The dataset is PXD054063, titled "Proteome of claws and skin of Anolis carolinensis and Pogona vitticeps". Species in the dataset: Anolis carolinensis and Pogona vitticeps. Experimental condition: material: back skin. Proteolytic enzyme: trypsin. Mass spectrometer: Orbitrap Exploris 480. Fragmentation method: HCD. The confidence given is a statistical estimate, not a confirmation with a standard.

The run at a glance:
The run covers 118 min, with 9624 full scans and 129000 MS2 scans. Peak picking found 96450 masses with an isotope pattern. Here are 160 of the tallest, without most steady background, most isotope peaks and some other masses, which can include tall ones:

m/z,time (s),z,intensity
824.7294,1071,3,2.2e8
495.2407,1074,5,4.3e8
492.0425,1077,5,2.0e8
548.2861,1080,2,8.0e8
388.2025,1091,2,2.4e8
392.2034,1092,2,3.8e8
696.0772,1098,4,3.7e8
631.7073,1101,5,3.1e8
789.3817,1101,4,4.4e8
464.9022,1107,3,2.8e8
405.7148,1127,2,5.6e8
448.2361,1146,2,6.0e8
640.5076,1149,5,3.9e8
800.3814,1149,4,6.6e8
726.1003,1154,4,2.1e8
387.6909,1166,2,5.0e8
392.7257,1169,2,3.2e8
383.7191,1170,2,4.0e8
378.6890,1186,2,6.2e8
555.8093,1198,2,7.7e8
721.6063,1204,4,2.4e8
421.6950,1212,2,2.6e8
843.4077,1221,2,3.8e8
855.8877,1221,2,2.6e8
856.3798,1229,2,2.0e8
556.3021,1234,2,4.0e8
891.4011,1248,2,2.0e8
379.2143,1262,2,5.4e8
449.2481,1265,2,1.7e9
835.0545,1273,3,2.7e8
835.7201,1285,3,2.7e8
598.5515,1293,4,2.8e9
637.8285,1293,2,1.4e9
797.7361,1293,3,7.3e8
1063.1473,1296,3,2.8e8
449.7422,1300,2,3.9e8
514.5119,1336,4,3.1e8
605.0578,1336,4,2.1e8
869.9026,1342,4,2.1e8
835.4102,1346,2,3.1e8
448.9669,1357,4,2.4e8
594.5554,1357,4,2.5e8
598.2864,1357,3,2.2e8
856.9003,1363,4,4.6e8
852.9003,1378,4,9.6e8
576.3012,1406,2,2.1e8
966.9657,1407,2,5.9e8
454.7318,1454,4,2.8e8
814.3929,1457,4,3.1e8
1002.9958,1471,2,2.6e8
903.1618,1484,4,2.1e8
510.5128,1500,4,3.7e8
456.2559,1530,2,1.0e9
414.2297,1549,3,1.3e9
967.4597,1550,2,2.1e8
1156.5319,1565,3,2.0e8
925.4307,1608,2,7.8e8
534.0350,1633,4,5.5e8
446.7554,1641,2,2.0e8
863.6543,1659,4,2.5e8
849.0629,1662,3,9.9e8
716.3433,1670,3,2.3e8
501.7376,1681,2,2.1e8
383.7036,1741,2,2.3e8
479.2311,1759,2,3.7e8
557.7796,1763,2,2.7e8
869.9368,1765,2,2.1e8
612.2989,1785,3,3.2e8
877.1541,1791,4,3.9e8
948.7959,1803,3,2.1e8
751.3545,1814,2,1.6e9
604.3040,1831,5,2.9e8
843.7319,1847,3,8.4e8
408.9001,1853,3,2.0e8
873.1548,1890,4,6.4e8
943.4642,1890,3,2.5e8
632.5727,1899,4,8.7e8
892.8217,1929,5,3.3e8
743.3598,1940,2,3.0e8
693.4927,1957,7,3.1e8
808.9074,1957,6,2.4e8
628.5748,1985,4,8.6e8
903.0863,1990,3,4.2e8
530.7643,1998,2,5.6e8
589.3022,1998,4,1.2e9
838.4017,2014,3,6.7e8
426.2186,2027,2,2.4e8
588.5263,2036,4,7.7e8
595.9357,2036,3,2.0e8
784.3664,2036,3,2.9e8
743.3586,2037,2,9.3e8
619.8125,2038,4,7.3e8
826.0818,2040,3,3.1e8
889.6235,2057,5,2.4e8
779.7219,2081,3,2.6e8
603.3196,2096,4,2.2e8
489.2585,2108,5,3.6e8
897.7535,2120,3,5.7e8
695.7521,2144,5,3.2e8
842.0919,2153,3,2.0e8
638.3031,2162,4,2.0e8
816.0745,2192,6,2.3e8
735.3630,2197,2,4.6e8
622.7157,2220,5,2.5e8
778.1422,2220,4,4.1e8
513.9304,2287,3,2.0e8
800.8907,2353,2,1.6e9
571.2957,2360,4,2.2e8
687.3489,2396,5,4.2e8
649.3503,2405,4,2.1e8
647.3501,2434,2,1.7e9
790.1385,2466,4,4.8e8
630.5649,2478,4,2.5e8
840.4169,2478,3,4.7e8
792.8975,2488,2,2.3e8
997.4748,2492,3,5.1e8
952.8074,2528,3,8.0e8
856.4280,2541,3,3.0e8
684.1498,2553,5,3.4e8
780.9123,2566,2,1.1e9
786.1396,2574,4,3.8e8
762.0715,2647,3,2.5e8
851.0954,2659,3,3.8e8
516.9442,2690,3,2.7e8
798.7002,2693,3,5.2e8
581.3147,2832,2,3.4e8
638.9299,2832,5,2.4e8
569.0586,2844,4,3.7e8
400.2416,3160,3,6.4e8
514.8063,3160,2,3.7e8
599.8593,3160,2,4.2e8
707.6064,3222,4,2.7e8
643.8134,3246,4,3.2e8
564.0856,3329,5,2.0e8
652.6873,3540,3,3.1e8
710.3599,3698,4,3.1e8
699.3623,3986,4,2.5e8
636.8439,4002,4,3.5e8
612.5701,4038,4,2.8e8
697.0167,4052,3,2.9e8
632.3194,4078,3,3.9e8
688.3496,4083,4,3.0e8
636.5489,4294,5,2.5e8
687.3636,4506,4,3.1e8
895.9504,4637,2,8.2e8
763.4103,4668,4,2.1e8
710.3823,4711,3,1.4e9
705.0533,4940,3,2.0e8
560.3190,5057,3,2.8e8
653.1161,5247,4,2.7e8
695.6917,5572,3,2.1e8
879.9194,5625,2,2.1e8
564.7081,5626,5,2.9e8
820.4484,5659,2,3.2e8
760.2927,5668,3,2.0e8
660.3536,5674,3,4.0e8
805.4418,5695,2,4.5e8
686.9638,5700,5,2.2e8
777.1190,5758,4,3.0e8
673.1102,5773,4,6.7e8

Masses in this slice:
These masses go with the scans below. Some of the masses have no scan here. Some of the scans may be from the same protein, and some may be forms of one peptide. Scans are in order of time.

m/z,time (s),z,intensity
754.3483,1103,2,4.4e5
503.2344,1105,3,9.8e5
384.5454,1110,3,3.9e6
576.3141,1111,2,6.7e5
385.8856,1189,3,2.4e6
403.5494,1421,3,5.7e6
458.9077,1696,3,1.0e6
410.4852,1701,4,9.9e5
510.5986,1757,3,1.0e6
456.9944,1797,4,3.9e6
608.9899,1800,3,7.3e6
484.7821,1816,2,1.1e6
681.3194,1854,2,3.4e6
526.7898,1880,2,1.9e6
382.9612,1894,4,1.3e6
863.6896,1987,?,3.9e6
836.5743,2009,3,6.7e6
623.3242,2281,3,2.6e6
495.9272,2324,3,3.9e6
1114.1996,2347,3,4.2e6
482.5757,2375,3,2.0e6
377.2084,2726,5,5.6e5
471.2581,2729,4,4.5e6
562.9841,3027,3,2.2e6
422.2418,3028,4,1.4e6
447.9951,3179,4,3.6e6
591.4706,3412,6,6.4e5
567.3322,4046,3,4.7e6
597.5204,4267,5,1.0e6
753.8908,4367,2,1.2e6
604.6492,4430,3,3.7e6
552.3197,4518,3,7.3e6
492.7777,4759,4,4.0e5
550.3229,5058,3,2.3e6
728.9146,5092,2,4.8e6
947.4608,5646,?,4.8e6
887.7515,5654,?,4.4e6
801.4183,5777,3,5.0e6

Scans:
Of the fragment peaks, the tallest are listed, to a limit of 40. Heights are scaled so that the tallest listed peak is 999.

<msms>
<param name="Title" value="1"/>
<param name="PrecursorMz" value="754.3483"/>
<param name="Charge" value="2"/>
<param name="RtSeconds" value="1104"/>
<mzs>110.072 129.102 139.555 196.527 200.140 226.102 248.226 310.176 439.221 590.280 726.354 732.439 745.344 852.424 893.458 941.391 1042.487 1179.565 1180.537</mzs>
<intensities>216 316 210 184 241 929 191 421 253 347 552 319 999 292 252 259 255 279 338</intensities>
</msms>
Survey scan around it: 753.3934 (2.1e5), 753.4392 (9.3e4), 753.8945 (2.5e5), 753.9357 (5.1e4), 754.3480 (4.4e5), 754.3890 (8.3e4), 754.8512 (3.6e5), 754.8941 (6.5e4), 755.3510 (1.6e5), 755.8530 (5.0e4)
What each peak is: 110.072 is imm(H); 129.102 is y(1)-H2O; 310.176 is y(2); 439.221 is y(3); 590.280 is y(9)++; 745.344 is p-H2O++; 893.458 is y(7)-H2O; 941.391 is b(8); 1042.487 is y(8); 1179.565 is y(9)
Peptide call: EAQHMQSEKEYK (prob. 0.90)
Protein: Nebulin isoform X1 (NEB, A0ABM5F1Q5)

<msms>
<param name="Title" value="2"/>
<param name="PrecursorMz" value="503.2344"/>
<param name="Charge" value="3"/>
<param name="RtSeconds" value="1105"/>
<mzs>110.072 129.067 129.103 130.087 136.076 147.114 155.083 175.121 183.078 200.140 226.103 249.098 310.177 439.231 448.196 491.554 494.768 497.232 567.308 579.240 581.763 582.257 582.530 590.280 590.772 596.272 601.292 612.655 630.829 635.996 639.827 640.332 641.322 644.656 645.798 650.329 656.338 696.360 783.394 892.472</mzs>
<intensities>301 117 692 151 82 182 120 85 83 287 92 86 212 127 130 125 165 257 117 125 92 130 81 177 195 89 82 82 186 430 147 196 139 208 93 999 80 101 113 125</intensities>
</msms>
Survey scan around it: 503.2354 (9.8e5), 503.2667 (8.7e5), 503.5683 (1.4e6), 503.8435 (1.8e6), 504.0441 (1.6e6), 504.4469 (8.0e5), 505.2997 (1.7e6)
What each peak is: 110.072 is imm(H); 129.103 is y(1)-H2O; 130.087 is y(1)-NH3; 136.076 is imm(Y); 147.114 is y(1); 183.078 is b(2)-H2O; 310.177 is y(2); 448.196 is b(4)-H2O; 497.232 is p-H2O+++; 579.240 is b(5)-H2O; 581.763 is y(9)-NH3++; 590.280 is y(9)++; 645.798 is y(10)-NH3++; 696.360 is y(5); 783.394 is y(6)
Peptide call: EAQHMQSEKEYK (prob. 0.98)
Protein: Nebulin isoform X1 (NEB, A0ABM5F1Q5)

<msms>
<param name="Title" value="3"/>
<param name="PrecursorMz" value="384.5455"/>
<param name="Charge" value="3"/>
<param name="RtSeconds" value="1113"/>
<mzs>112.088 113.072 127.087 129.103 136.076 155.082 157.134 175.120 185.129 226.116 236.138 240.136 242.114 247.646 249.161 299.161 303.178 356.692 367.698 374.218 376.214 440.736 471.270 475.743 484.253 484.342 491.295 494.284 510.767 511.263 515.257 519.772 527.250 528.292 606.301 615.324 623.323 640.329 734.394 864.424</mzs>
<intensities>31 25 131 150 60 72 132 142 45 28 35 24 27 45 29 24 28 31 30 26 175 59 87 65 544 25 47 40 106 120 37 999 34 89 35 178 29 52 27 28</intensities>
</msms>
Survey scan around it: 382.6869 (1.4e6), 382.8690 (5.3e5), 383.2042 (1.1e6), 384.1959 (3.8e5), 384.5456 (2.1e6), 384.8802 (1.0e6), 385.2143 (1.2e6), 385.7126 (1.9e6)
What each peak is: 112.088 is imm(R-NH3); 136.076 is imm(Y); 157.134 is a(2); 175.120 is y(1); 185.129 is b(2); 247.646 is y(3)++; 367.698 is y(5)-NH3++; 376.214 is y(5)++; 440.736 is y(6)++; 475.743 is y(7)-NH3++; 484.253 is y(7)++; 494.284 is y(3); 510.767 is y(8)-H2O++; 511.263 is y(8)-NH3++; 519.772 is y(8)++; 606.301 is y(4)-NH3; 623.323 is y(4); 640.329 is b(6)-H2O; 734.394 is y(5)-NH3
Peptide call: IASEKEYRR (prob. 0.99)
Protein: Nebulin isoform X1 (NEB, A0ABM5F1Q5)

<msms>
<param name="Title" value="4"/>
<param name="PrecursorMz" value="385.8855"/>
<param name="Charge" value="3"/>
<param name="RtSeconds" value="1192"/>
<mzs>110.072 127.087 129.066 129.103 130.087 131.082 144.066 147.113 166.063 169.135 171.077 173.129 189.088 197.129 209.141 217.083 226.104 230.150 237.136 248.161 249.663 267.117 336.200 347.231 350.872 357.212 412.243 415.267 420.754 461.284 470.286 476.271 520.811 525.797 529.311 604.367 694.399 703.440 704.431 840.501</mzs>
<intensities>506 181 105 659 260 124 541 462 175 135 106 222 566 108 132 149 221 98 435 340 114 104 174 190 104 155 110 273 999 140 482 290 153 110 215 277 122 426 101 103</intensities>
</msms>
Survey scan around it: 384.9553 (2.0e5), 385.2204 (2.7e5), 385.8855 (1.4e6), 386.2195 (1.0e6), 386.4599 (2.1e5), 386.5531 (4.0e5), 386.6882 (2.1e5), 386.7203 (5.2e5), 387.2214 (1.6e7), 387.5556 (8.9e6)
What each peak is: 110.072 is imm(H); 129.103 is y(1)-H2O; 130.087 is y(1)-NH3; 147.113 is y(1); 189.088 is a(2); 209.141 is int VH-CO; 217.083 is b(2); 230.150 is y(2)-H2O; 237.136 is int VH; 248.161 is y(2); 347.231 is y(3); 357.212 is int VKE; 412.243 is y(7)-NH3++; 420.754 is y(7)++; 461.284 is y(8)-H2O++; 470.286 is y(8)++; 476.271 is y(4); 520.811 is y(9)++; 604.367 is y(5); 703.440 is y(6); 840.501 is y(7)
Peptide call: DTVHVKEVTK (prob. 0.99)
Protein: Nebulin isoform X1 (NEB, A0ABM5F1Q5)

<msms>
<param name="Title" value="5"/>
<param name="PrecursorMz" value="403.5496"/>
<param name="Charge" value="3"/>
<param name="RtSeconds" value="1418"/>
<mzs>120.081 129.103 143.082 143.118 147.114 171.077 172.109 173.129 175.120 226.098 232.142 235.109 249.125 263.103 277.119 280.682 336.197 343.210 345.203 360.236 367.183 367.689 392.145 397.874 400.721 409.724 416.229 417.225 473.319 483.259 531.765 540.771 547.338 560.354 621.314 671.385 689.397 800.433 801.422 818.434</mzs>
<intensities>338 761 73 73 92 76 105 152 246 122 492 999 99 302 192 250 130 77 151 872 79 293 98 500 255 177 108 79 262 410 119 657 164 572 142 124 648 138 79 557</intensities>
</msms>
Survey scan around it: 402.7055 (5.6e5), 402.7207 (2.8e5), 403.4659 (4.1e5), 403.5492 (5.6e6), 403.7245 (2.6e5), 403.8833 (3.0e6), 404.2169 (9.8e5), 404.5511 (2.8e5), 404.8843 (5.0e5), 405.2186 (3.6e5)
What each peak is: 120.081 is imm(F); 172.109 is y(3)-NH3++; 175.120 is y(1); 232.142 is y(2); 235.109 is int DF-CO; 249.125 is int FE-CO; 263.103 is int DF; 277.119 is int FE; 280.682 is y(5)++; 336.197 is y(6)-H2O++; 343.210 is y(3)-NH3; 345.203 is y(6)++; 360.236 is y(3); 392.145 is int DFE; 397.874 is p-NH3+++; 400.721 is y(7)-H2O++; 409.724 is y(7)++; 473.319 is y(4); 483.259 is y(8)++; 531.765 is y(9)-H2O++; 540.771 is y(9)++; 560.354 is y(5); 671.385 is y(6)-H2O; 689.397 is y(6); 800.433 is y(7)-H2O; 801.422 is y(7)-NH3; 818.434 is y(7)
Peptide call: KDFEESIKGR (prob. 0.99)
Protein: Nebulin isoform X1 (NEB, A0ABM5F1Q5)

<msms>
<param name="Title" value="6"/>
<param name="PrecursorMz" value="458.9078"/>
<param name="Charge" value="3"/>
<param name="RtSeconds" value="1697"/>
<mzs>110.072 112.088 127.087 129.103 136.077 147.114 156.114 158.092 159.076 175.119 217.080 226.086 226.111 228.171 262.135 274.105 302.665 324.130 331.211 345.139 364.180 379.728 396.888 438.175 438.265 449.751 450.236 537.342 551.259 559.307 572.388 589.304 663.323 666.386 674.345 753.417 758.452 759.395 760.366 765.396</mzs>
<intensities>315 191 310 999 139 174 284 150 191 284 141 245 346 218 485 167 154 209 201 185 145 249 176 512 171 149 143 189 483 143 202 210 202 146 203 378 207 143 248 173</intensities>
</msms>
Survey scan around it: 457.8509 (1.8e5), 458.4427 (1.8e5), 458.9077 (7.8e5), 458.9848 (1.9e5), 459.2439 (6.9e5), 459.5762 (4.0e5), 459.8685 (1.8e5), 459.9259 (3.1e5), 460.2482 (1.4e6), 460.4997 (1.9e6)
What each peak is: 110.072 is imm(H); 129.103 is y(1)-H2O; 136.077 is imm(Y); 147.114 is y(1); 159.076 is a(2); 324.130 is b(3); 396.888 is y(10)+++; 438.175 is b(4); 537.342 is y(4); 551.259 is b(5); 666.386 is y(5); 753.417 is y(6)
Peptide call: DAHNIASEVKYK (prob. 0.99)
Protein: Nebulin isoform X1 (NEB, A0ABM5F1Q5)

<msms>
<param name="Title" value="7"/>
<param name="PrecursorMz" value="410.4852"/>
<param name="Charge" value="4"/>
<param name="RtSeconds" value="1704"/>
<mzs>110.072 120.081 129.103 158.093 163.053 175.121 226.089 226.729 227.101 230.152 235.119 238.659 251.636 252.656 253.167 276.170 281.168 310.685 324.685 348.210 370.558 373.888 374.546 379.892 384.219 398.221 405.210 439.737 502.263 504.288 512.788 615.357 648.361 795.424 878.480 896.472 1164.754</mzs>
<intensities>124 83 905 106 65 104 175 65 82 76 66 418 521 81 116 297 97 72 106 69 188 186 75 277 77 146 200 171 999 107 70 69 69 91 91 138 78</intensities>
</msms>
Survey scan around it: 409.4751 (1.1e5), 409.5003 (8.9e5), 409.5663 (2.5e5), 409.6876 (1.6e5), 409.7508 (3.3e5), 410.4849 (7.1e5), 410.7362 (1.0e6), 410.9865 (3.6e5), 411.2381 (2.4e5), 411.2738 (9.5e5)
What each peak is: 110.072 is imm(H); 120.081 is imm(F); 158.093 is y(1)-NH3; 175.121 is y(1); 230.152 is int TK; 235.119 is int PH; 251.636 is y(4)++; 252.656 is b(4)++; 253.167 is b(2)-NH3; 276.170 is y(2); 281.168 is b(5)++; 324.685 is b(6)++; 379.892 is b(10)+++; 398.221 is b(7)++; 405.210 is y(3); 439.737 is b(8)-H2O++; 502.263 is y(4); 512.788 is b(9)++; 615.357 is y(5); 648.361 is b(6); 795.424 is b(7); 878.480 is b(8)-H2O; 896.472 is b(8)
Peptide call: IRPHGSFTKLPETR (prob. 0.99)
Protein: Nebulin isoform X1 (NEB, A0ABM5F1Q5)

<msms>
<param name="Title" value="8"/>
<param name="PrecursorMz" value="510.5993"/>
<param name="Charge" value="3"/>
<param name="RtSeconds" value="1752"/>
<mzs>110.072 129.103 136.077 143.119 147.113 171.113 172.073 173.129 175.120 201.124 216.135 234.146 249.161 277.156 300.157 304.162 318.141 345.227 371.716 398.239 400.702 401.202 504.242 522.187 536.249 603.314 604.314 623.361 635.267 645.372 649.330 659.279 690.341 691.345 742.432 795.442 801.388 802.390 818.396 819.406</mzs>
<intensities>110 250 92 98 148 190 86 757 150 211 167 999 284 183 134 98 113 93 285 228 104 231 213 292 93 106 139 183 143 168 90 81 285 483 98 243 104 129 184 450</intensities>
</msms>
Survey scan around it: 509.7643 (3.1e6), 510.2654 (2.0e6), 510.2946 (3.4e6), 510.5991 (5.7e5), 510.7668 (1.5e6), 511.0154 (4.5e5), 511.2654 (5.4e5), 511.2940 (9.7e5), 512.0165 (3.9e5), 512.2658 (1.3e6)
What each peak is: 110.072 is imm(H); 129.103 is y(1)-H2O; 147.113 is y(1); 318.141 is b(5)++; 522.187 is b(4); 635.267 is b(5); 795.442 is y(7)
Peptide call: SHC[Carbamidomethyl]HIVPDSVHIK as its M+1 isotope (prob. 0.55)
Protein: Nebulin isoform X1 (NEB, A0ABM5F1Q5), if the peptide is right

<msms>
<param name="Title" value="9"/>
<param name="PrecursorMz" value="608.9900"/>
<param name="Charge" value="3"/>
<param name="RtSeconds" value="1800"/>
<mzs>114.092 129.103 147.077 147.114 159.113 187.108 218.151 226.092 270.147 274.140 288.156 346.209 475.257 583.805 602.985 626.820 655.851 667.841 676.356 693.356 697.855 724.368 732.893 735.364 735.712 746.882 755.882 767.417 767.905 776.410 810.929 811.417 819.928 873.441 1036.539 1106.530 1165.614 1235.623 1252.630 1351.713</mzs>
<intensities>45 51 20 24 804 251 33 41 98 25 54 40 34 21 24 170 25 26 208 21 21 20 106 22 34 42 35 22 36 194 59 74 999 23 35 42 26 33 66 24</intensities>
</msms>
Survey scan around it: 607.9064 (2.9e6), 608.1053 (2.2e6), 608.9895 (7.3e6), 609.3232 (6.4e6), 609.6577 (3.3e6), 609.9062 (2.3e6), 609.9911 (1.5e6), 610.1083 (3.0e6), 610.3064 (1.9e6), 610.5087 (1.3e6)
What each peak is: 129.103 is y(1)-H2O; 147.114 is y(1); 159.113 is a(2); 187.108 is b(2); 218.151 is y(2); 270.147 is int SSL-H2O; 274.140 is b(3); 288.156 is int SSL; 346.209 is y(3); 475.257 is y(4); 602.985 is p-H2O+++; 626.820 is y(10)++; 667.841 is y(11)-NH3++; 676.356 is y(11)++; 724.368 is y(12)-NH3++; 732.893 is y(12)++; 767.417 is y(13)-H2O++; 767.905 is y(13)-NH3++; 776.410 is y(13)++; 810.929 is y(14)-H2O++; 811.417 is y(14)-NH3++; 819.928 is y(14)++; 1036.539 is y(8); 1165.614 is y(9); 1235.623 is y(10)-NH3; 1252.630 is y(10); 1351.713 is y(11)
Peptide call: SVSSLVSENRYKEQAK (prob. 0.99)
Protein: Nebulin isoform X1 (NEB, A0ABM5F1Q5)

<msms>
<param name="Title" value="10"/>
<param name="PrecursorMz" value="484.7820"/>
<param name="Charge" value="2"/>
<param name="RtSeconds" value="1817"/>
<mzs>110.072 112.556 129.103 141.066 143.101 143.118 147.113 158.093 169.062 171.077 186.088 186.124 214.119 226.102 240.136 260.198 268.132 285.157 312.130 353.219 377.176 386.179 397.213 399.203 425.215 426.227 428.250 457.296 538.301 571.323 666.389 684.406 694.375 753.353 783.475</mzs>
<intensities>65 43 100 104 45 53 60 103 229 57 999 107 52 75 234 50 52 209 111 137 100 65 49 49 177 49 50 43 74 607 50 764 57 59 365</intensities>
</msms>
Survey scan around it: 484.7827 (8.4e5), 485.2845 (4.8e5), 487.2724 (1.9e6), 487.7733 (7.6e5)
What each peak is: 110.072 is imm(H); 129.103 is y(1)-H2O; 147.113 is y(1); 158.093 is a(2); 169.062 is b(2)-NH3; 186.088 is b(2); 186.124 is int NV-CO; 214.119 is int NV; 260.198 is y(2); 268.132 is b(3)-NH3; 285.157 is b(3); 312.130 is int SSH; 425.215 is int LSSH; 571.323 is y(5); 666.389 is y(6)-H2O; 684.406 is y(6); 783.475 is y(7)
Peptide call: ANVLSSHLK (prob. 0.99)
Protein: Nebulin isoform X1 (NEB, A0ABM5F1Q5)

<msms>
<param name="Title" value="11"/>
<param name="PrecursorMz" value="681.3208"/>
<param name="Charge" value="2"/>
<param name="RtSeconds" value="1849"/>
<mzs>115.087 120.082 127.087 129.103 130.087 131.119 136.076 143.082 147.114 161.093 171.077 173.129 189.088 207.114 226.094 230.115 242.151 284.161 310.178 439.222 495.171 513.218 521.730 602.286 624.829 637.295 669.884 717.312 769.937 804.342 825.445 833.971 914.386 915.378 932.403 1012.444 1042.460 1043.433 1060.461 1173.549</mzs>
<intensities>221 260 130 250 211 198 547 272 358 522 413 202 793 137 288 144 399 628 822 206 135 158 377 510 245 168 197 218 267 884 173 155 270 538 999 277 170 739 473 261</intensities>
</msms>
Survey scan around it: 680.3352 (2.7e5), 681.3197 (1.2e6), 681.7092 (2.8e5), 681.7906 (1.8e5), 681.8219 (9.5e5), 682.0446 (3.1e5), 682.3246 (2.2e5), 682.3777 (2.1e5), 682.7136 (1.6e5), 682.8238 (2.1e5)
What each peak is: 129.103 is y(1)-H2O; 130.087 is y(1)-NH3; 136.076 is imm(Y); 147.114 is y(1); 161.093 is a(2); 171.077 is b(2)-H2O; 189.088 is b(2); 242.151 is int LQ; 284.161 is b(3)-H2O; 310.178 is y(2); 439.222 is y(3); 495.171 is int SDYE; 521.730 is y(8)-H2O++; 602.286 is y(4); 717.312 is y(5); 804.342 is y(6); 914.386 is y(7)-H2O; 915.378 is y(7)-NH3; 932.403 is y(7); 1042.460 is y(8)-H2O; 1043.433 is y(8)-NH3; 1060.461 is y(8); 1173.549 is y(9)
Peptide call: TSLQQSDYEYK (prob. 0.99)
Protein: Nebulin isoform X1 (NEB, A0ABM5F1Q5)

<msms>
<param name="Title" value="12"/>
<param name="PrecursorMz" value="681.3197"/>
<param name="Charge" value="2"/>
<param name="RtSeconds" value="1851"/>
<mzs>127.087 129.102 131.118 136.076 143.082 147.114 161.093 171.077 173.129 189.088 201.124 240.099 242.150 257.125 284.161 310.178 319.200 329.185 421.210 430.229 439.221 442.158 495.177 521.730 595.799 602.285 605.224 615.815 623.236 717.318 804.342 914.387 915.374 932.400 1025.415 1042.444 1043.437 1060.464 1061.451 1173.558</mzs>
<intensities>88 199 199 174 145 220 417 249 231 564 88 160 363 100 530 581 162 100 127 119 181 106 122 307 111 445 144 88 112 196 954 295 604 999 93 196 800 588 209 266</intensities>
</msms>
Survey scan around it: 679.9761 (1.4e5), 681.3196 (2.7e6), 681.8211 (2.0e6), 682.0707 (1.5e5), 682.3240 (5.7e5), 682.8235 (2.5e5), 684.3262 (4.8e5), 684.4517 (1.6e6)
Same precursor as scan 11 and at about the same time. The peaks in common include scan 11's y(2), y(3), y(4), y(5), y(6), y(7), y(8) and y(9).
What each peak is: 129.102 is y(1)-H2O; 136.076 is imm(Y); 147.114 is y(1); 161.093 is a(2); 171.077 is b(2)-H2O; 173.129 is int SL-CO; 189.088 is b(2); 201.124 is int SL; 242.150 is int LQ; 257.125 is int QQ; 284.161 is b(3)-H2O; 310.178 is y(2); 329.185 is int SLQ; 421.210 is y(3)-H2O; 430.229 is b(4); 439.221 is y(3); 495.177 is int SDYE; 521.730 is y(8)-H2O++; 602.285 is y(4); 717.318 is y(5); 804.342 is y(6); 914.387 is y(7)-H2O; 915.374 is y(7)-NH3; 932.400 is y(7); 1042.444 is y(8)-H2O; 1043.437 is y(8)-NH3; 1060.464 is y(8); 1173.558 is y(9)
Peptide call: TSLQQSDYEYK (prob. 0.99)
Protein: Nebulin isoform X1 (NEB, A0ABM5F1Q5)

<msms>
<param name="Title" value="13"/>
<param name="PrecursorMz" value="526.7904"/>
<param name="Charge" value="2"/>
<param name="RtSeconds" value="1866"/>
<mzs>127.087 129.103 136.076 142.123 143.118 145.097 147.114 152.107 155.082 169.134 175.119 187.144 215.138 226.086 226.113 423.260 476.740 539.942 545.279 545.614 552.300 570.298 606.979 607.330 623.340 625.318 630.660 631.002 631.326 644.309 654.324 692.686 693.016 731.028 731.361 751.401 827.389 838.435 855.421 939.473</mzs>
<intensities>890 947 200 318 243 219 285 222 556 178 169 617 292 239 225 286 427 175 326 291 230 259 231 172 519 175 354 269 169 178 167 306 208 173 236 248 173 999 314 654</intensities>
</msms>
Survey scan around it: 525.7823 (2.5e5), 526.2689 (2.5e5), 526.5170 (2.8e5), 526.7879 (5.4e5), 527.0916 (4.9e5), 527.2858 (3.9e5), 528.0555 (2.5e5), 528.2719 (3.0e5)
What each peak is: 129.103 is y(1)-H2O; 136.076 is imm(Y); 147.114 is y(1); 187.144 is a(2); 215.138 is b(2); 423.260 is y(3); 552.300 is y(4); 623.340 is y(5); 751.401 is y(6); 838.435 is y(7); 939.473 is y(8)
Peptide call: LTSQAEYIK (prob. 0.99)
Protein: Nebulin isoform X1 (NEB, A0ABM5F1Q5)

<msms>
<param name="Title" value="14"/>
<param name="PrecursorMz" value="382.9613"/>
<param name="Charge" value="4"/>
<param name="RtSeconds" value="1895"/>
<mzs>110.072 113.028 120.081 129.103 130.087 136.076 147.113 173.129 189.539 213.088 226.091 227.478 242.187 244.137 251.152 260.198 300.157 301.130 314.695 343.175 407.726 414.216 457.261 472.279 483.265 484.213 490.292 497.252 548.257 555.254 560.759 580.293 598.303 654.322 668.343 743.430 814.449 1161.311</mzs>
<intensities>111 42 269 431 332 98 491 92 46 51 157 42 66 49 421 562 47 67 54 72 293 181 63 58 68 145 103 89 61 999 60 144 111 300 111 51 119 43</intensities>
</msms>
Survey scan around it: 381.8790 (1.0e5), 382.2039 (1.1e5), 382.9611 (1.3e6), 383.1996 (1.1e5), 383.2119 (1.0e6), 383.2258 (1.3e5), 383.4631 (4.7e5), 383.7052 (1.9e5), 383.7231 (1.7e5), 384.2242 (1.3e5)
What each peak is: 110.072 is imm(H); 129.103 is y(1)-H2O; 130.087 is y(1)-NH3; 136.076 is imm(Y); 147.113 is y(1); 213.088 is int PD; 242.187 is y(2)-H2O; 251.152 is b(2); 260.198 is y(2); 301.130 is int HY; 314.695 is y(5)++; 343.175 is int ADR; 407.726 is y(7)++; 414.216 is b(3); 457.261 is y(8)++; 472.279 is y(4); 497.252 is b(4)-H2O; 598.303 is b(5)-H2O; 814.449 is y(7)
Peptide call: LHYTTVADRPDIK (prob. 0.99)
Protein: Nebulin isoform X1 (NEB, A0ABM5F1Q5)

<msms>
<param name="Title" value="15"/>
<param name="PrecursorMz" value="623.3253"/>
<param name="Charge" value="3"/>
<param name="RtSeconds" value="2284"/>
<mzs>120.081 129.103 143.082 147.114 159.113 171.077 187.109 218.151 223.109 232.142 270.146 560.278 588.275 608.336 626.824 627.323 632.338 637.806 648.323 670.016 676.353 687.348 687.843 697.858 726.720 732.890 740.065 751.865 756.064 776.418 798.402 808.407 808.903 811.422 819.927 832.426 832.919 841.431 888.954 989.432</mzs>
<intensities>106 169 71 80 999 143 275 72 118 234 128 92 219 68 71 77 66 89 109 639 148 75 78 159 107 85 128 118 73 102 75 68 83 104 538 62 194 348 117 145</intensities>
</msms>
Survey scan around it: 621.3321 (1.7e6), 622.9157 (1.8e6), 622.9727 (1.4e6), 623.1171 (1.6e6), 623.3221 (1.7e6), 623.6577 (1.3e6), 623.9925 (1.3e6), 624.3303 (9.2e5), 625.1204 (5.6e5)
What each peak is: nothing assigned
Peptide call: no confident match

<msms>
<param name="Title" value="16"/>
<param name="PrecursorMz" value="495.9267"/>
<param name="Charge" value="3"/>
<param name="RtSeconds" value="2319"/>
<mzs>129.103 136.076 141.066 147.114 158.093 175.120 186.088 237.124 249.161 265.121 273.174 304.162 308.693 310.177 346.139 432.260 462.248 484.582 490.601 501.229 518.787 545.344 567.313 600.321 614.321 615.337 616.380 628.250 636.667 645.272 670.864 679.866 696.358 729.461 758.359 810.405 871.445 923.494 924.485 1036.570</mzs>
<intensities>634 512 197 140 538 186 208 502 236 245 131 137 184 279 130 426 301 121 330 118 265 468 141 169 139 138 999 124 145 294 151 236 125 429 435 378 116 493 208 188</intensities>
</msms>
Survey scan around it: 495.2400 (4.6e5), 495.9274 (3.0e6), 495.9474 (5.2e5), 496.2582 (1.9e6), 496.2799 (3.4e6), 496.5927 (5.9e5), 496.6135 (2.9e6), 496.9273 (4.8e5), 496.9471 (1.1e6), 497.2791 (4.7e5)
What each peak is: 129.103 is y(1)-H2O; 136.076 is imm(Y); 147.114 is y(1); 158.093 is a(2); 186.088 is b(2); 310.177 is y(2); 462.248 is y(7)++; 501.229 is int NEKE; 518.787 is y(8)++; 567.313 is y(4); 600.321 is y(9)++; 696.358 is y(5); 810.405 is y(6); 923.494 is y(7); 1036.570 is y(8)
Peptide call: NATYILNEKEYK (prob. 0.99)
Protein: Nebulin isoform X1 (NEB, A0ABM5F1Q5)
Apparently also in the isolation window: KEEEELLALKER (3+, m/z 496.28): 175.120 is y(1); 304.162 is y(2); 432.260 is y(3); 545.344 is y(4); 616.380 is y(5); 645.272 is b(5); 729.461 is y(6); 758.359 is b(6); 871.445 is b(7)

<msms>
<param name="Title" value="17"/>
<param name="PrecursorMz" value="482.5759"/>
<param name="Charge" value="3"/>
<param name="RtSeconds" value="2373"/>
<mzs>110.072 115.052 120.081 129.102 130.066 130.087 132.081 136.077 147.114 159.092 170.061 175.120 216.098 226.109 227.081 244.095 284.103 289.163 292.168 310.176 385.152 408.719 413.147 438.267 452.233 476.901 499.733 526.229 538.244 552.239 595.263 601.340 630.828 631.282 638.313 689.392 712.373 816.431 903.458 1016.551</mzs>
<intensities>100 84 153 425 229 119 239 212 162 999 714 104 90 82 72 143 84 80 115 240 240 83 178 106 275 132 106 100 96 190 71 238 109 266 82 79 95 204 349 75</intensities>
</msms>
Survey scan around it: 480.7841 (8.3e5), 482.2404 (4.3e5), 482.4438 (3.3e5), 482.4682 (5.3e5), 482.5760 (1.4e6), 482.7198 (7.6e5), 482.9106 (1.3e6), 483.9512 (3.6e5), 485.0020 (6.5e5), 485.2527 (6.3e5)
What each peak is: 115.052 is int GG; 129.102 is y(1)-H2O; 130.087 is y(1)-NH3; 136.077 is imm(Y); 147.114 is y(1); 159.092 is imm(W); 216.098 is int SQ; 244.095 is int GGE; 292.168 is y(2)-H2O; 310.176 is y(2); 408.719 is y(6)++; 438.267 is y(3); 452.233 is y(7)++; 476.901 is p-NH3+++; 601.340 is y(4); 712.373 is y(5)-NH3; 816.431 is y(6); 903.458 is y(7); 1016.551 is y(8)
Peptide call: WGGELSSQYKYK (prob. 0.99)
Protein: Nebulin isoform X1 (NEB, A0ABM5F1Q5)

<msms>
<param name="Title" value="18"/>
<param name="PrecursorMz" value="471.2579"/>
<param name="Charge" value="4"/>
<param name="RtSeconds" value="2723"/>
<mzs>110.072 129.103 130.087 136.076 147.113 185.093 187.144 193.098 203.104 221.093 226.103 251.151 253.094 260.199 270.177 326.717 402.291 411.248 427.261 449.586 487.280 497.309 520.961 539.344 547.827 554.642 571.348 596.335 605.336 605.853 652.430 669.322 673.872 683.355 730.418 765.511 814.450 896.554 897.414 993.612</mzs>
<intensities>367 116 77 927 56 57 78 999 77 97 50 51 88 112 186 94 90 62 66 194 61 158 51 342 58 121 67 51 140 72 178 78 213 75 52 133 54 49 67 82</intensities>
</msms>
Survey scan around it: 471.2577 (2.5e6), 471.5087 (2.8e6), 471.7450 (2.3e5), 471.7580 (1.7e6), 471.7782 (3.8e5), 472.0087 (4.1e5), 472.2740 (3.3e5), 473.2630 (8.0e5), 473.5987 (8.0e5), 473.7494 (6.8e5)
What each peak is: 110.072 is imm(H); 129.103 is y(1)-H2O; 130.087 is y(1)-NH3; 136.076 is imm(Y); 147.113 is y(1); 185.093 is int TT-H2O; 193.098 is a(2); 203.104 is int TT; 221.093 is b(2); 251.151 is int IH; 253.094 is int HD; 270.177 is y(4)++; 326.717 is y(5)++; 449.586 is y(11)+++; 487.280 is y(12)+++; 497.309 is y(8)++; 520.961 is y(13)+++; 539.344 is y(4); 547.827 is y(9)++; 554.642 is y(14)+++; 596.335 is y(10)-H2O++; 605.336 is y(10)++; 652.430 is y(5); 673.872 is y(11)++; 730.418 is y(12)++; 765.511 is y(6); 896.554 is y(7); 993.612 is y(8)
Peptide call: GYTTIHDTPMLLHVRK (prob. 0.99)
Protein: Nebulin isoform X1 (NEB, A0ABM5F1Q5)

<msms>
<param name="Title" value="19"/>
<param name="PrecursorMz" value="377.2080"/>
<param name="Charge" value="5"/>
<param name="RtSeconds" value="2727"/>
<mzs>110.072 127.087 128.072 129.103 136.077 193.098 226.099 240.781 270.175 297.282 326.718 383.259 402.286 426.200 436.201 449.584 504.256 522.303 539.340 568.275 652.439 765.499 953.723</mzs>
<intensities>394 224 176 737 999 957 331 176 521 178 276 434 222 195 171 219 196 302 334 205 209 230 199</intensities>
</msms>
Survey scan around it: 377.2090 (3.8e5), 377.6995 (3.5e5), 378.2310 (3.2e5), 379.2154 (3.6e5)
The same neutral mass as scan 18, in a different charge state and at about the same time. Shared peaks include that scan's y(4), y(4)++, y(5)++, y(6) and y(11)+++.
What each peak is: 110.072 is imm(H); 129.103 is y(1)-H2O; 136.077 is imm(Y); 193.098 is a(2); 270.175 is y(4)++; 326.718 is y(5)++; 383.259 is y(6)++; 402.286 is y(3); 436.201 is b(8)-H2O++; 449.584 is y(11)+++; 539.340 is y(4); 765.499 is y(6)
Peptide call: GYTTIHDTPMLLHVRK (prob. 0.90)
Protein: Nebulin isoform X1 (NEB, A0ABM5F1Q5)

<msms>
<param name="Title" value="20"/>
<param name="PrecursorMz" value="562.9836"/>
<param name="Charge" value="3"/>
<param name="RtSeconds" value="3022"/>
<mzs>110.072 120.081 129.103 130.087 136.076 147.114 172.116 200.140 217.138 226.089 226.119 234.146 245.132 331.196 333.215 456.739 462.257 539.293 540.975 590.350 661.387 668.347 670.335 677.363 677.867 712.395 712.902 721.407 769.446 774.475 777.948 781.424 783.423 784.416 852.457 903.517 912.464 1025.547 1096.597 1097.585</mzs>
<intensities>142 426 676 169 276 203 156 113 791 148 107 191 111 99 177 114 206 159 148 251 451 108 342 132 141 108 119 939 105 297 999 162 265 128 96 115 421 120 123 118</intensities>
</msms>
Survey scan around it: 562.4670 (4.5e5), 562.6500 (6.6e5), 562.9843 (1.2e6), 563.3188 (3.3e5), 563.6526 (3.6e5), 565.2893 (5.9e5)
What each peak is: 129.103 is y(1)-H2O; 130.087 is y(1)-NH3; 147.114 is y(1); 200.140 is int AK; 217.138 is a(2); 234.146 is y(2); 245.132 is b(2); 331.196 is y(6)++; 333.215 is y(3); 456.739 is b(8)++; 462.257 is y(4); 590.350 is y(5); 661.387 is y(6); 670.335 is b(6); 677.363 is b(12)++; 677.867 is b(12)++ isotope; 712.395 is y(13)-H2O++; 712.902 is y(13)-NH3++; 721.407 is y(13)++; 774.475 is y(7); 777.948 is y(14)++; 783.423 is b(7); 903.517 is y(8); 912.464 is b(8); 1025.547 is b(9); 1096.597 is b(10)
Peptide call: MLGRPDIELAKEVSK as its M+1 isotope (prob. 0.99)
Protein: Nebulin isoform X1 (NEB, A0ABM5F1Q5)

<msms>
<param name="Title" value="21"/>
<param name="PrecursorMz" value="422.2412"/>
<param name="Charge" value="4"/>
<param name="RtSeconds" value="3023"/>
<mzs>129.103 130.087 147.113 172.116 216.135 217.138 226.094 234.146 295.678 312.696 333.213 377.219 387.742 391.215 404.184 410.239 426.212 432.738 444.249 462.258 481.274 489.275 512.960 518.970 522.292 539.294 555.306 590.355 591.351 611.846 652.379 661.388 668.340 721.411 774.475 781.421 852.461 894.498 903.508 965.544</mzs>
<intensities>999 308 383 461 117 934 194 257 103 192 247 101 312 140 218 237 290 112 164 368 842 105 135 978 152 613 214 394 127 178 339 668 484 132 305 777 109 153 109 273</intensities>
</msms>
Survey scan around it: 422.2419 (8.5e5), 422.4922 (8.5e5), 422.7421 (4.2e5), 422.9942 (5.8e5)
What each peak is: 129.103 is y(1)-H2O; 130.087 is y(1)-NH3; 147.113 is y(1); 216.135 is y(2)-H2O; 217.138 is a(2); 234.146 is y(2); 295.678 is y(5)++; 333.213 is y(3); 387.742 is y(7)++; 410.239 is y(11)+++; 426.212 is int GRPD; 444.249 is y(4)-H2O; 462.258 is y(4); 481.274 is y(13)+++; 518.970 is y(14)+++; 555.306 is b(5); 590.355 is y(5); 661.388 is y(6); 721.411 is y(13)++; 774.475 is y(7); 903.508 is y(8)
Peptide call: MLGRPDIELAKEVSK (prob. 0.99)
Protein: Nebulin isoform X1 (NEB, A0ABM5F1Q5)

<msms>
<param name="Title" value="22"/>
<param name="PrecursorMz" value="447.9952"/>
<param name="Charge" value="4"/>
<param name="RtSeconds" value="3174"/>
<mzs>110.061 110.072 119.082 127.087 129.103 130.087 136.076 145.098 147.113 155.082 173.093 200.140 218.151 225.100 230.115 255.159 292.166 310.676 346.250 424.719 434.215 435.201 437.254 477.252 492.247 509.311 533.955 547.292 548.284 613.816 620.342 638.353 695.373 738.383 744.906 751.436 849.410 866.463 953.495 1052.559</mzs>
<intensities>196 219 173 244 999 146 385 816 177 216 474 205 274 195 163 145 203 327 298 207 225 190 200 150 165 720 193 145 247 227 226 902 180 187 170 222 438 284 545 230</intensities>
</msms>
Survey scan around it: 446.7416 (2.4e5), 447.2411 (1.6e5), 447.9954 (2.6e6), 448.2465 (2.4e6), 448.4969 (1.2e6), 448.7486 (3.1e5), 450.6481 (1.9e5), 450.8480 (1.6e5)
What each peak is: 110.072 is imm(H); 129.103 is y(1)-H2O; 130.087 is y(1)-NH3; 136.076 is imm(Y); 145.098 is a(2); 147.113 is y(1); 155.082 is b(2)-H2O; 173.093 is b(2); 200.140 is y(2)-H2O; 218.151 is y(2); 225.100 is int SH; 230.115 is int TQ; 255.159 is y(4)++; 292.166 is int YK; 310.676 is y(5)-H2O++; 346.250 is y(3); 437.254 is int VSHL; 477.252 is y(8)++; 492.247 is int EYKA; 509.311 is y(4); 548.284 is b(15)+++; 620.342 is y(5)-H2O; 638.353 is y(5); 695.373 is y(12)++; 744.906 is y(13)++; 751.436 is y(6); 866.463 is y(7); 953.495 is y(8); 1052.559 is y(9)
Peptide call: ATQVSHLVSDIEYKAK (prob. 0.99)
Protein: Nebulin isoform X1 (NEB, A0ABM5F1Q5)

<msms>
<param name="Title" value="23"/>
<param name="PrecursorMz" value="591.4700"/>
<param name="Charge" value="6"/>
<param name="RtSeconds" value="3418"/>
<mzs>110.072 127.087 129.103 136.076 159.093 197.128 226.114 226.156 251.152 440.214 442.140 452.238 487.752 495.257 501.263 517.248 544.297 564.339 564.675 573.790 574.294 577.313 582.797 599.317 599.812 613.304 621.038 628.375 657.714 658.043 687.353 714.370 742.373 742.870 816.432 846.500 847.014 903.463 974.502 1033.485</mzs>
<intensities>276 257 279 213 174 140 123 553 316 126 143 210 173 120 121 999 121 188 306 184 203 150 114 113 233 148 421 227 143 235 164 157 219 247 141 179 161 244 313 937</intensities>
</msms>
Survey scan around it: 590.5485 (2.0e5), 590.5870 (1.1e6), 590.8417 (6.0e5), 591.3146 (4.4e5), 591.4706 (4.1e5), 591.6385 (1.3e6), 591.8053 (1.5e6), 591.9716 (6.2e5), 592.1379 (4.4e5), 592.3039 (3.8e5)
What each peak is: 110.072 is imm(H); 127.087 is b(3)+++; 129.103 is y(1)-H2O; 136.076 is imm(Y); 251.152 is b(2); 452.238 is y(7)++; 487.752 is y(8)++; 544.297 is y(9)++; 577.313 is y(15)+++; 599.317 is y(10)-H2O++; 599.812 is y(10)-NH3++; 613.304 is b(11)++; 714.370 is b(19)+++; 816.432 is y(6); 903.463 is y(7); 974.502 is y(8)
Peptide call: LHKPVTDMSESLAMHHVLNTSQLASSYQYKK (prob. 0.90)
Protein: Nebulin isoform X1 (NEB, A0ABM5F1Q5)

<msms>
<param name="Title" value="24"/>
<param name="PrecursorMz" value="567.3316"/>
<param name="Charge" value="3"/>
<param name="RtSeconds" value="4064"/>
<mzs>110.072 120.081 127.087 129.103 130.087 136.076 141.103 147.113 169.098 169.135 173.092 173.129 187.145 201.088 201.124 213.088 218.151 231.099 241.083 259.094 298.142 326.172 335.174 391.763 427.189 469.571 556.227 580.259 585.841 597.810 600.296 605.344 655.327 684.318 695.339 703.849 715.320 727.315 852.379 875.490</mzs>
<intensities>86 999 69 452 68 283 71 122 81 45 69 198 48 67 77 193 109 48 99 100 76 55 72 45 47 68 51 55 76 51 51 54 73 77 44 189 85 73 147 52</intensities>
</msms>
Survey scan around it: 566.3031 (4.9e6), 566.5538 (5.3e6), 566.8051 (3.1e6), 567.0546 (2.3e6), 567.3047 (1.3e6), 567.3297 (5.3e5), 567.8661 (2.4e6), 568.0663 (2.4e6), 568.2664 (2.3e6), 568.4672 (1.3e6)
What each peak is: 110.072 is imm(H); 129.103 is y(1)-H2O; 130.087 is y(1)-NH3; 147.113 is y(1); 201.124 is y(2)-NH3; 218.151 is y(2); 391.763 is y(7)++; 605.344 is b(6)
Peptide call: GTIHPVPDTPQILLAK (prob. 0.80)
Protein: Nebulin isoform X1 (NEB, A0ABM5F1Q5), if the peptide is right

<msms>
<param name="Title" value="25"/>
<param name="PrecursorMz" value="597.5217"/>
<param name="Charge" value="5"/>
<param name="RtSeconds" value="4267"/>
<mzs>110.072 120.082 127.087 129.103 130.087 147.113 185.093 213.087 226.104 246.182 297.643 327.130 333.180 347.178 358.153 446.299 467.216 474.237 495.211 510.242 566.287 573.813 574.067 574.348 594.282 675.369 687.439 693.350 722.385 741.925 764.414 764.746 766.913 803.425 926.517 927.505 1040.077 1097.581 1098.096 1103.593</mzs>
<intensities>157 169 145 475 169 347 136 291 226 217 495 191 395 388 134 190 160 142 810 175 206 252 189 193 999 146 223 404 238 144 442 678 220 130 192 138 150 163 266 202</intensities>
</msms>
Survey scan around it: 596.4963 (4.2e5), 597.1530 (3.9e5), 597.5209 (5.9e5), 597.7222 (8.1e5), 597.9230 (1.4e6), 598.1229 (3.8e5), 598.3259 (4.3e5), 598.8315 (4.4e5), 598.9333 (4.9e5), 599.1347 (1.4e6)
What each peak is: 110.072 is imm(H); 129.103 is y(1)-H2O; 130.087 is y(1)-NH3; 147.113 is y(1); 185.093 is int PD-CO; 213.087 is int PD; 246.182 is y(2); 297.643 is b(5)++; 327.130 is int PDN; 347.178 is b(6)++; 358.153 is b(3); 446.299 is y(4); 467.216 is a(4); 495.211 is b(4); 510.242 is b(9)++; 566.287 is a(5); 574.348 is y(5); 594.282 is b(5); 687.439 is y(6); 693.350 is b(6); 764.414 is y(20)+++; 764.746 is y(20)+++ isotope; 926.517 is y(16)++; 1040.077 is y(18)++; 1097.581 is y(19)++; 1103.593 is y(10)
Peptide call: GHYHVVPDNLEQIHLKEASELQSIVK (prob. 0.99)
Protein: Nebulin isoform X1 (NEB, A0ABM5F1Q5)

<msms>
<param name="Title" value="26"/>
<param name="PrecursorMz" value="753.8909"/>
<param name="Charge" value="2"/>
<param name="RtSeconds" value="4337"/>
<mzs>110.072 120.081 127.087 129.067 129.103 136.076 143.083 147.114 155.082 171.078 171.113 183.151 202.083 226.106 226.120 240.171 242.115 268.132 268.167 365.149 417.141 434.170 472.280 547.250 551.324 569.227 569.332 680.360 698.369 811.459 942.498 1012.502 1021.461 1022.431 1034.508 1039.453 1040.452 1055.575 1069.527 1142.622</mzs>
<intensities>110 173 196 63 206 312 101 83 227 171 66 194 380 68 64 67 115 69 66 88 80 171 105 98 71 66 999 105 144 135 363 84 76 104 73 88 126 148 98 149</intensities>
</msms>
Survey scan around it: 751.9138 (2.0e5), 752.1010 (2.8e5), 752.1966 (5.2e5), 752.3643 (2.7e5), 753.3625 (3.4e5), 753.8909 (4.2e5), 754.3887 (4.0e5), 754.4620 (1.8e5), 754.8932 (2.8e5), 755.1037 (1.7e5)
What each peak is: 129.103 is y(1)-H2O; 136.076 is imm(Y); 147.114 is y(1); 202.083 is b(2); 365.149 is b(3); 434.170 is b(4)-H2O; 472.280 is y(4); 547.250 is b(5)-H2O; 551.324 is y(5)-H2O; 569.332 is y(5); 680.360 is y(6)-H2O; 698.369 is y(6); 811.459 is y(7); 942.498 is y(8); 1055.575 is y(9); 1142.622 is y(10)
Peptide call: SNYSIMLEPPEVK (prob. 0.90)
Protein: Nebulin isoform X1 (NEB, A0ABM5F1Q5)

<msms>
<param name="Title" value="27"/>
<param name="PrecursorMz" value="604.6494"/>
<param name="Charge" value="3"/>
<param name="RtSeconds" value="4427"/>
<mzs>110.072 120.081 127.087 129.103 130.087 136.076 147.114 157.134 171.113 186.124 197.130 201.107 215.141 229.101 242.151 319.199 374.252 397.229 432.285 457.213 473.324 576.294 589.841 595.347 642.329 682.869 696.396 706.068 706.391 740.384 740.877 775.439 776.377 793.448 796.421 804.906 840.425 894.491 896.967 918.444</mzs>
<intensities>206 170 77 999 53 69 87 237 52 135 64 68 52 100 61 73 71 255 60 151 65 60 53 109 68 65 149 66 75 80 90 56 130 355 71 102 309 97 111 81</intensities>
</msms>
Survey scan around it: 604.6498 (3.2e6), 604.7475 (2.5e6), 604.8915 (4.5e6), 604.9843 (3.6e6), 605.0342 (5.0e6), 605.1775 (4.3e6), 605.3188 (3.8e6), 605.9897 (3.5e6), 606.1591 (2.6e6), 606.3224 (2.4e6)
What each peak is: 120.081 is imm(F); 129.103 is y(1)-H2O; 130.087 is y(1)-NH3; 136.076 is imm(Y); 147.114 is y(1); 186.124 is b(2); 319.199 is y(3); 397.229 is y(7)++; 432.285 is y(4); 457.213 is int PMLD; 595.347 is y(5); 642.329 is b(6); 696.396 is y(6); 775.439 is y(7)-H2O; 793.448 is y(7); 804.906 is y(14)-H2O++; 894.491 is y(8); 918.444 is b(8)
Peptide call: GKPMLDFETPTYLTAK (prob. 0.99)
Protein: Nebulin isoform X1 (NEB, A0ABM5F1Q5)

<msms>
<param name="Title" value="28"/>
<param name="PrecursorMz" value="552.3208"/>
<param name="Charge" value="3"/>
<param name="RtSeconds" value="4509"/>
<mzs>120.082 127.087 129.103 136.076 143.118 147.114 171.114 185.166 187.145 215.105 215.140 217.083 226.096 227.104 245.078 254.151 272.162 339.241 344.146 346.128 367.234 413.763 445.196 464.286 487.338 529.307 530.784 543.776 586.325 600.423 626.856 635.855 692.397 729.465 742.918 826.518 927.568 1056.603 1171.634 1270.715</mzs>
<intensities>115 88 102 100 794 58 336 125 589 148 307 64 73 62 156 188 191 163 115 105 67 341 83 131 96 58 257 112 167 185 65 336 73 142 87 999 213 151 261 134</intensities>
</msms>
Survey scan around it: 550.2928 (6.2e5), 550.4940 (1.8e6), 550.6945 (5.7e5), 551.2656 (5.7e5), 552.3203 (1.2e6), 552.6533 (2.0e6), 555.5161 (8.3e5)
What each peak is: 129.103 is y(1)-H2O; 143.118 is a(2); 147.114 is y(1); 171.114 is b(2); 187.145 is int LT-CO; 215.105 is int VD; 215.140 is int LT; 217.083 is int DE-CO; 227.104 is int PE; 245.078 is int DE; 254.151 is b(3)-H2O; 272.162 is b(3); 344.146 is int VDE; 346.128 is int DET; 367.234 is b(4)-H2O; 413.763 is y(7)++; 445.196 is int VDET; 464.286 is y(8)++; 487.338 is y(4); 586.325 is y(10)++; 600.423 is y(5); 626.856 is y(11)-H2O++; 635.855 is y(11)++; 692.397 is y(12)++; 729.465 is y(6); 742.918 is y(13)++; 826.518 is y(7); 927.568 is y(8); 1056.603 is y(9); 1171.634 is y(10); 1270.715 is y(11)
Peptide call: GLTIVDETPELLRAK (prob. 0.99)
Protein: Nebulin isoform X1 (NEB, A0ABM5F1Q5)

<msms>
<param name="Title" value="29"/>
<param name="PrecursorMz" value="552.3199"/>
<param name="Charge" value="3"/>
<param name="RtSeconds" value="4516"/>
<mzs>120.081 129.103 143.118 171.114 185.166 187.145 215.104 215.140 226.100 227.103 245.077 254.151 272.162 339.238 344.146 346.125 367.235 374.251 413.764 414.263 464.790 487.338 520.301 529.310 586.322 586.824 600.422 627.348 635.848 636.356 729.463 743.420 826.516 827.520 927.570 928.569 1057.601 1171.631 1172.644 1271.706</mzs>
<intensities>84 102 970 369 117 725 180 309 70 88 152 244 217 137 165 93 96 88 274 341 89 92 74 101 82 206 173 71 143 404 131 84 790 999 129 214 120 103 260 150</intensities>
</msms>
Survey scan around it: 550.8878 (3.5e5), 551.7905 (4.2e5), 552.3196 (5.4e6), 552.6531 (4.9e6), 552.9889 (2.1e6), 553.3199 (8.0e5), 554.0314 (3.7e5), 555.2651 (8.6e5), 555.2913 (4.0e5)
The same precursor as scan 28 and at about the same time. The peaks in common include that scan's y(5), y(6), y(7), y(7)++, y(8), y(10), y(10)++ and y(11)++.
What each peak is: 129.103 is y(1)-H2O; 143.118 is a(2); 171.114 is b(2); 187.145 is int LT-CO; 215.104 is int VD; 215.140 is int LT; 227.103 is int PE; 245.077 is int DE; 254.151 is b(3)-H2O; 272.162 is b(3); 344.146 is int VDE; 346.125 is int DET; 367.235 is b(4)-H2O; 374.251 is y(3); 413.764 is y(7)++; 487.338 is y(4); 520.301 is y(9)-NH3++; 586.322 is y(10)++; 600.422 is y(5); 627.348 is y(11)-NH3++; 635.848 is y(11)++; 729.463 is y(6); 826.516 is y(7); 927.570 is y(8); 1171.631 is y(10)
Peptide call: GLTIVDETPELLRAK (prob. 0.99)
Protein: Nebulin isoform X1 (NEB, A0ABM5F1Q5)

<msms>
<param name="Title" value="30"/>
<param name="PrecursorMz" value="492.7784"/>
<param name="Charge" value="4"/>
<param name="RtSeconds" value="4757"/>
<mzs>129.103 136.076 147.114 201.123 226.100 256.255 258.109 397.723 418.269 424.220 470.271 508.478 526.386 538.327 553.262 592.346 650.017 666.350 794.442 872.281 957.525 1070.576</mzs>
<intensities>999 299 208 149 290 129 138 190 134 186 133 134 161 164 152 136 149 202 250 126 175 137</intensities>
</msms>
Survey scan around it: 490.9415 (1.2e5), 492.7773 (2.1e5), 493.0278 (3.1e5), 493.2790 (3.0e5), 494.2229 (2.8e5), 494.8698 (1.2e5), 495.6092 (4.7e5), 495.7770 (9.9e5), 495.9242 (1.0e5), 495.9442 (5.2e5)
What each peak is: 129.103 is y(1)-H2O; 136.076 is imm(Y); 147.114 is y(1); 201.123 is int IS; 397.723 is y(6)++; 424.220 is y(3); 470.271 is b(4); 553.262 is y(4); 592.346 is y(9)++; 666.350 is y(5); 794.442 is y(6); 1070.576 is y(8)
Peptide call: VNKQISDILYKLEYNK (prob. 0.99)
Protein: Nebulin isoform X1 (NEB, A0ABM5F1Q5)

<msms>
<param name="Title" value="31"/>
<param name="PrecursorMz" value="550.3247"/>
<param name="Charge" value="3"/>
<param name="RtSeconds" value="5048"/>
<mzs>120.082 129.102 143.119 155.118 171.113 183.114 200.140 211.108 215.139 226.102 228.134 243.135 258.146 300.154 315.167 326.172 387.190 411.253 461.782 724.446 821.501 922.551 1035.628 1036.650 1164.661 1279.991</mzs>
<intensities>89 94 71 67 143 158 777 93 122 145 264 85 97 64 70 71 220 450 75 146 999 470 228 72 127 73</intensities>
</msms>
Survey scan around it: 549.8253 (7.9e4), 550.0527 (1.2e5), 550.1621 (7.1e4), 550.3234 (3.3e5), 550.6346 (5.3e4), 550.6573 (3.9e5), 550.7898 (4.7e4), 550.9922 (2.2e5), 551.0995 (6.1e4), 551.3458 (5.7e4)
What each peak is: 143.119 is int GL-CO; 171.113 is int GL; 200.140 is a(2); 211.108 is b(2)-NH3; 215.139 is int IT; 228.134 is b(2); 243.135 is int LE; 258.146 is int LSG; 300.154 is int GLE; 315.167 is b(3); 387.190 is int SGLE; 411.253 is y(3); 461.782 is y(8)++; 724.446 is y(6); 821.501 is y(7); 922.551 is y(8); 1035.628 is y(9); 1164.661 is y(10)
Peptide call: NLSGLEITPSLLHVR (prob. 0.90)
Protein: Nebulin isoform X1 (NEB, A0ABM5F1Q5)

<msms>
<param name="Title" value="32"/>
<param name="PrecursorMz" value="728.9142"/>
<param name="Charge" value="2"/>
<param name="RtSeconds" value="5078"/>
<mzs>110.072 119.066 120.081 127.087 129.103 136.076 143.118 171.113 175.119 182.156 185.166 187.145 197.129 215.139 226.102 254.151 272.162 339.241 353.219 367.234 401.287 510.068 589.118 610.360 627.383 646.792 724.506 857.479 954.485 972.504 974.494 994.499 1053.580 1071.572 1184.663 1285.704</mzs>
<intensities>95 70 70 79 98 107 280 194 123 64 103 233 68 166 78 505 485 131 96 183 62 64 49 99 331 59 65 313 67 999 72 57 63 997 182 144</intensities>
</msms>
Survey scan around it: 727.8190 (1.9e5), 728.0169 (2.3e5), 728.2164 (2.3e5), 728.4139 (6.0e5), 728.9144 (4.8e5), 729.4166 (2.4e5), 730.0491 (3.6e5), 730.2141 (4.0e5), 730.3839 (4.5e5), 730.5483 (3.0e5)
What each peak is: 143.118 is a(2); 171.113 is b(2); 175.119 is y(1); 187.145 is int LT-CO; 197.129 is int LT-H2O; 215.139 is int LT; 254.151 is b(3)-H2O; 272.162 is b(3); 367.234 is b(4)-H2O; 401.287 is y(3); 610.360 is y(5)-NH3; 627.383 is y(5); 857.479 is y(7); 954.485 is y(8)-H2O; 972.504 is y(8); 1071.572 is y(9); 1184.663 is y(10); 1285.704 is y(11)
Peptide call: GLTIVDETPELLR as its M+1 isotope (prob. 0.99)
Protein: Nebulin isoform X1 (NEB, A0ABM5F1Q5)

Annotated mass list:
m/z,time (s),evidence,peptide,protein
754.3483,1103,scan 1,EAQHMQSEKEYK,NEB
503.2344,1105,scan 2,EAQHMQSEKEYK,NEB
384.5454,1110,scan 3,IASEKEYRR,NEB
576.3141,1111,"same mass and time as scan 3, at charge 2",IASEKEYRR,NEB
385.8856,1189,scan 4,DTVHVKEVTK,NEB
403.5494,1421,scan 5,KDFEESIKGR,NEB
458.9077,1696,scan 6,DAHNIASEVKYK,NEB
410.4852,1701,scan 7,IRPHGSFTKLPETR,NEB
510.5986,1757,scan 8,SHC[Carbamidomethyl]HIVPDSVHIK as its M+1 isotope (uncertain),"NEB, if the peptide is right"
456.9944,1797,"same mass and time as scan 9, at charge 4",SVSSLVSENRYKEQAK,NEB
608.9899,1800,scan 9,SVSSLVSENRYKEQAK,NEB
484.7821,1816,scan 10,ANVLSSHLK,NEB
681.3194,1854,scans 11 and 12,TSLQQSDYEYK,NEB
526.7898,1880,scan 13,LTSQAEYIK,NEB
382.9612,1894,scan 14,LHYTTVADRPDIK,NEB
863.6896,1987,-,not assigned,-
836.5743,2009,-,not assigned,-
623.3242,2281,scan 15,not assigned,-
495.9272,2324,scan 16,NATYILNEKEYK,NEB
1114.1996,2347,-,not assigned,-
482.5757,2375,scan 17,WGGELSSQYKYK,NEB
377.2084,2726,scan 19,GYTTIHDTPMLLHVRK,NEB
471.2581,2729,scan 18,GYTTIHDTPMLLHVRK,NEB
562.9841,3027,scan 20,MLGRPDIELAKEVSK as its M+1 isotope,NEB
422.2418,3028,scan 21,MLGRPDIELAKEVSK,NEB
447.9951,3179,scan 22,ATQVSHLVSDIEYKAK,NEB
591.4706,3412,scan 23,LHKPVTDMSESLAMHHVLNTSQLASSYQYKK,NEB
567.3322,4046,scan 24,GTIHPVPDTPQILLAK (uncertain),"NEB, if the peptide is right"
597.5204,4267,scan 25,GHYHVVPDNLEQIHLKEASELQSIVK,NEB
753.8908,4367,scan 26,SNYSIMLEPPEVK,NEB
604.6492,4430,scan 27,GKPMLDFETPTYLTAK,NEB
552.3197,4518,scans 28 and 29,GLTIVDETPELLRAK,NEB
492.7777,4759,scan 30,VNKQISDILYKLEYNK,NEB
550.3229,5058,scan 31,NLSGLEITPSLLHVR,NEB
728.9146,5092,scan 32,GLTIVDETPELLR as its M+1 isotope,NEB
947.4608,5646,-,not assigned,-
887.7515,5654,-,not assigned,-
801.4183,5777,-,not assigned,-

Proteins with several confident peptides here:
- Scans 1, 2, 3, 4, 5, 6, 7, 9, 10, 11, 12, 13, 14, 16, 17, 18, 19, 20, 21, 22, 23, 25, 26, 27, 28, 29, 30, 31 and 32: 24 peptides of Nebulin isoform X1 (NEB, A0ABM5F1Q5). These scans cover residues 5914-5925, 5950-5965, 5970-5985, 6056-6066, 6125-6140, 6142-6165, 6183-6195, 6217-6229, 6231-6246, 6257-6280, 6302-6310, 6338-6349, 6355-6385, 6392-6417, 6427-6479, 6484-6492 and 6502-6528 of its 7282 residues. Scans 8 and 24 may belong here too.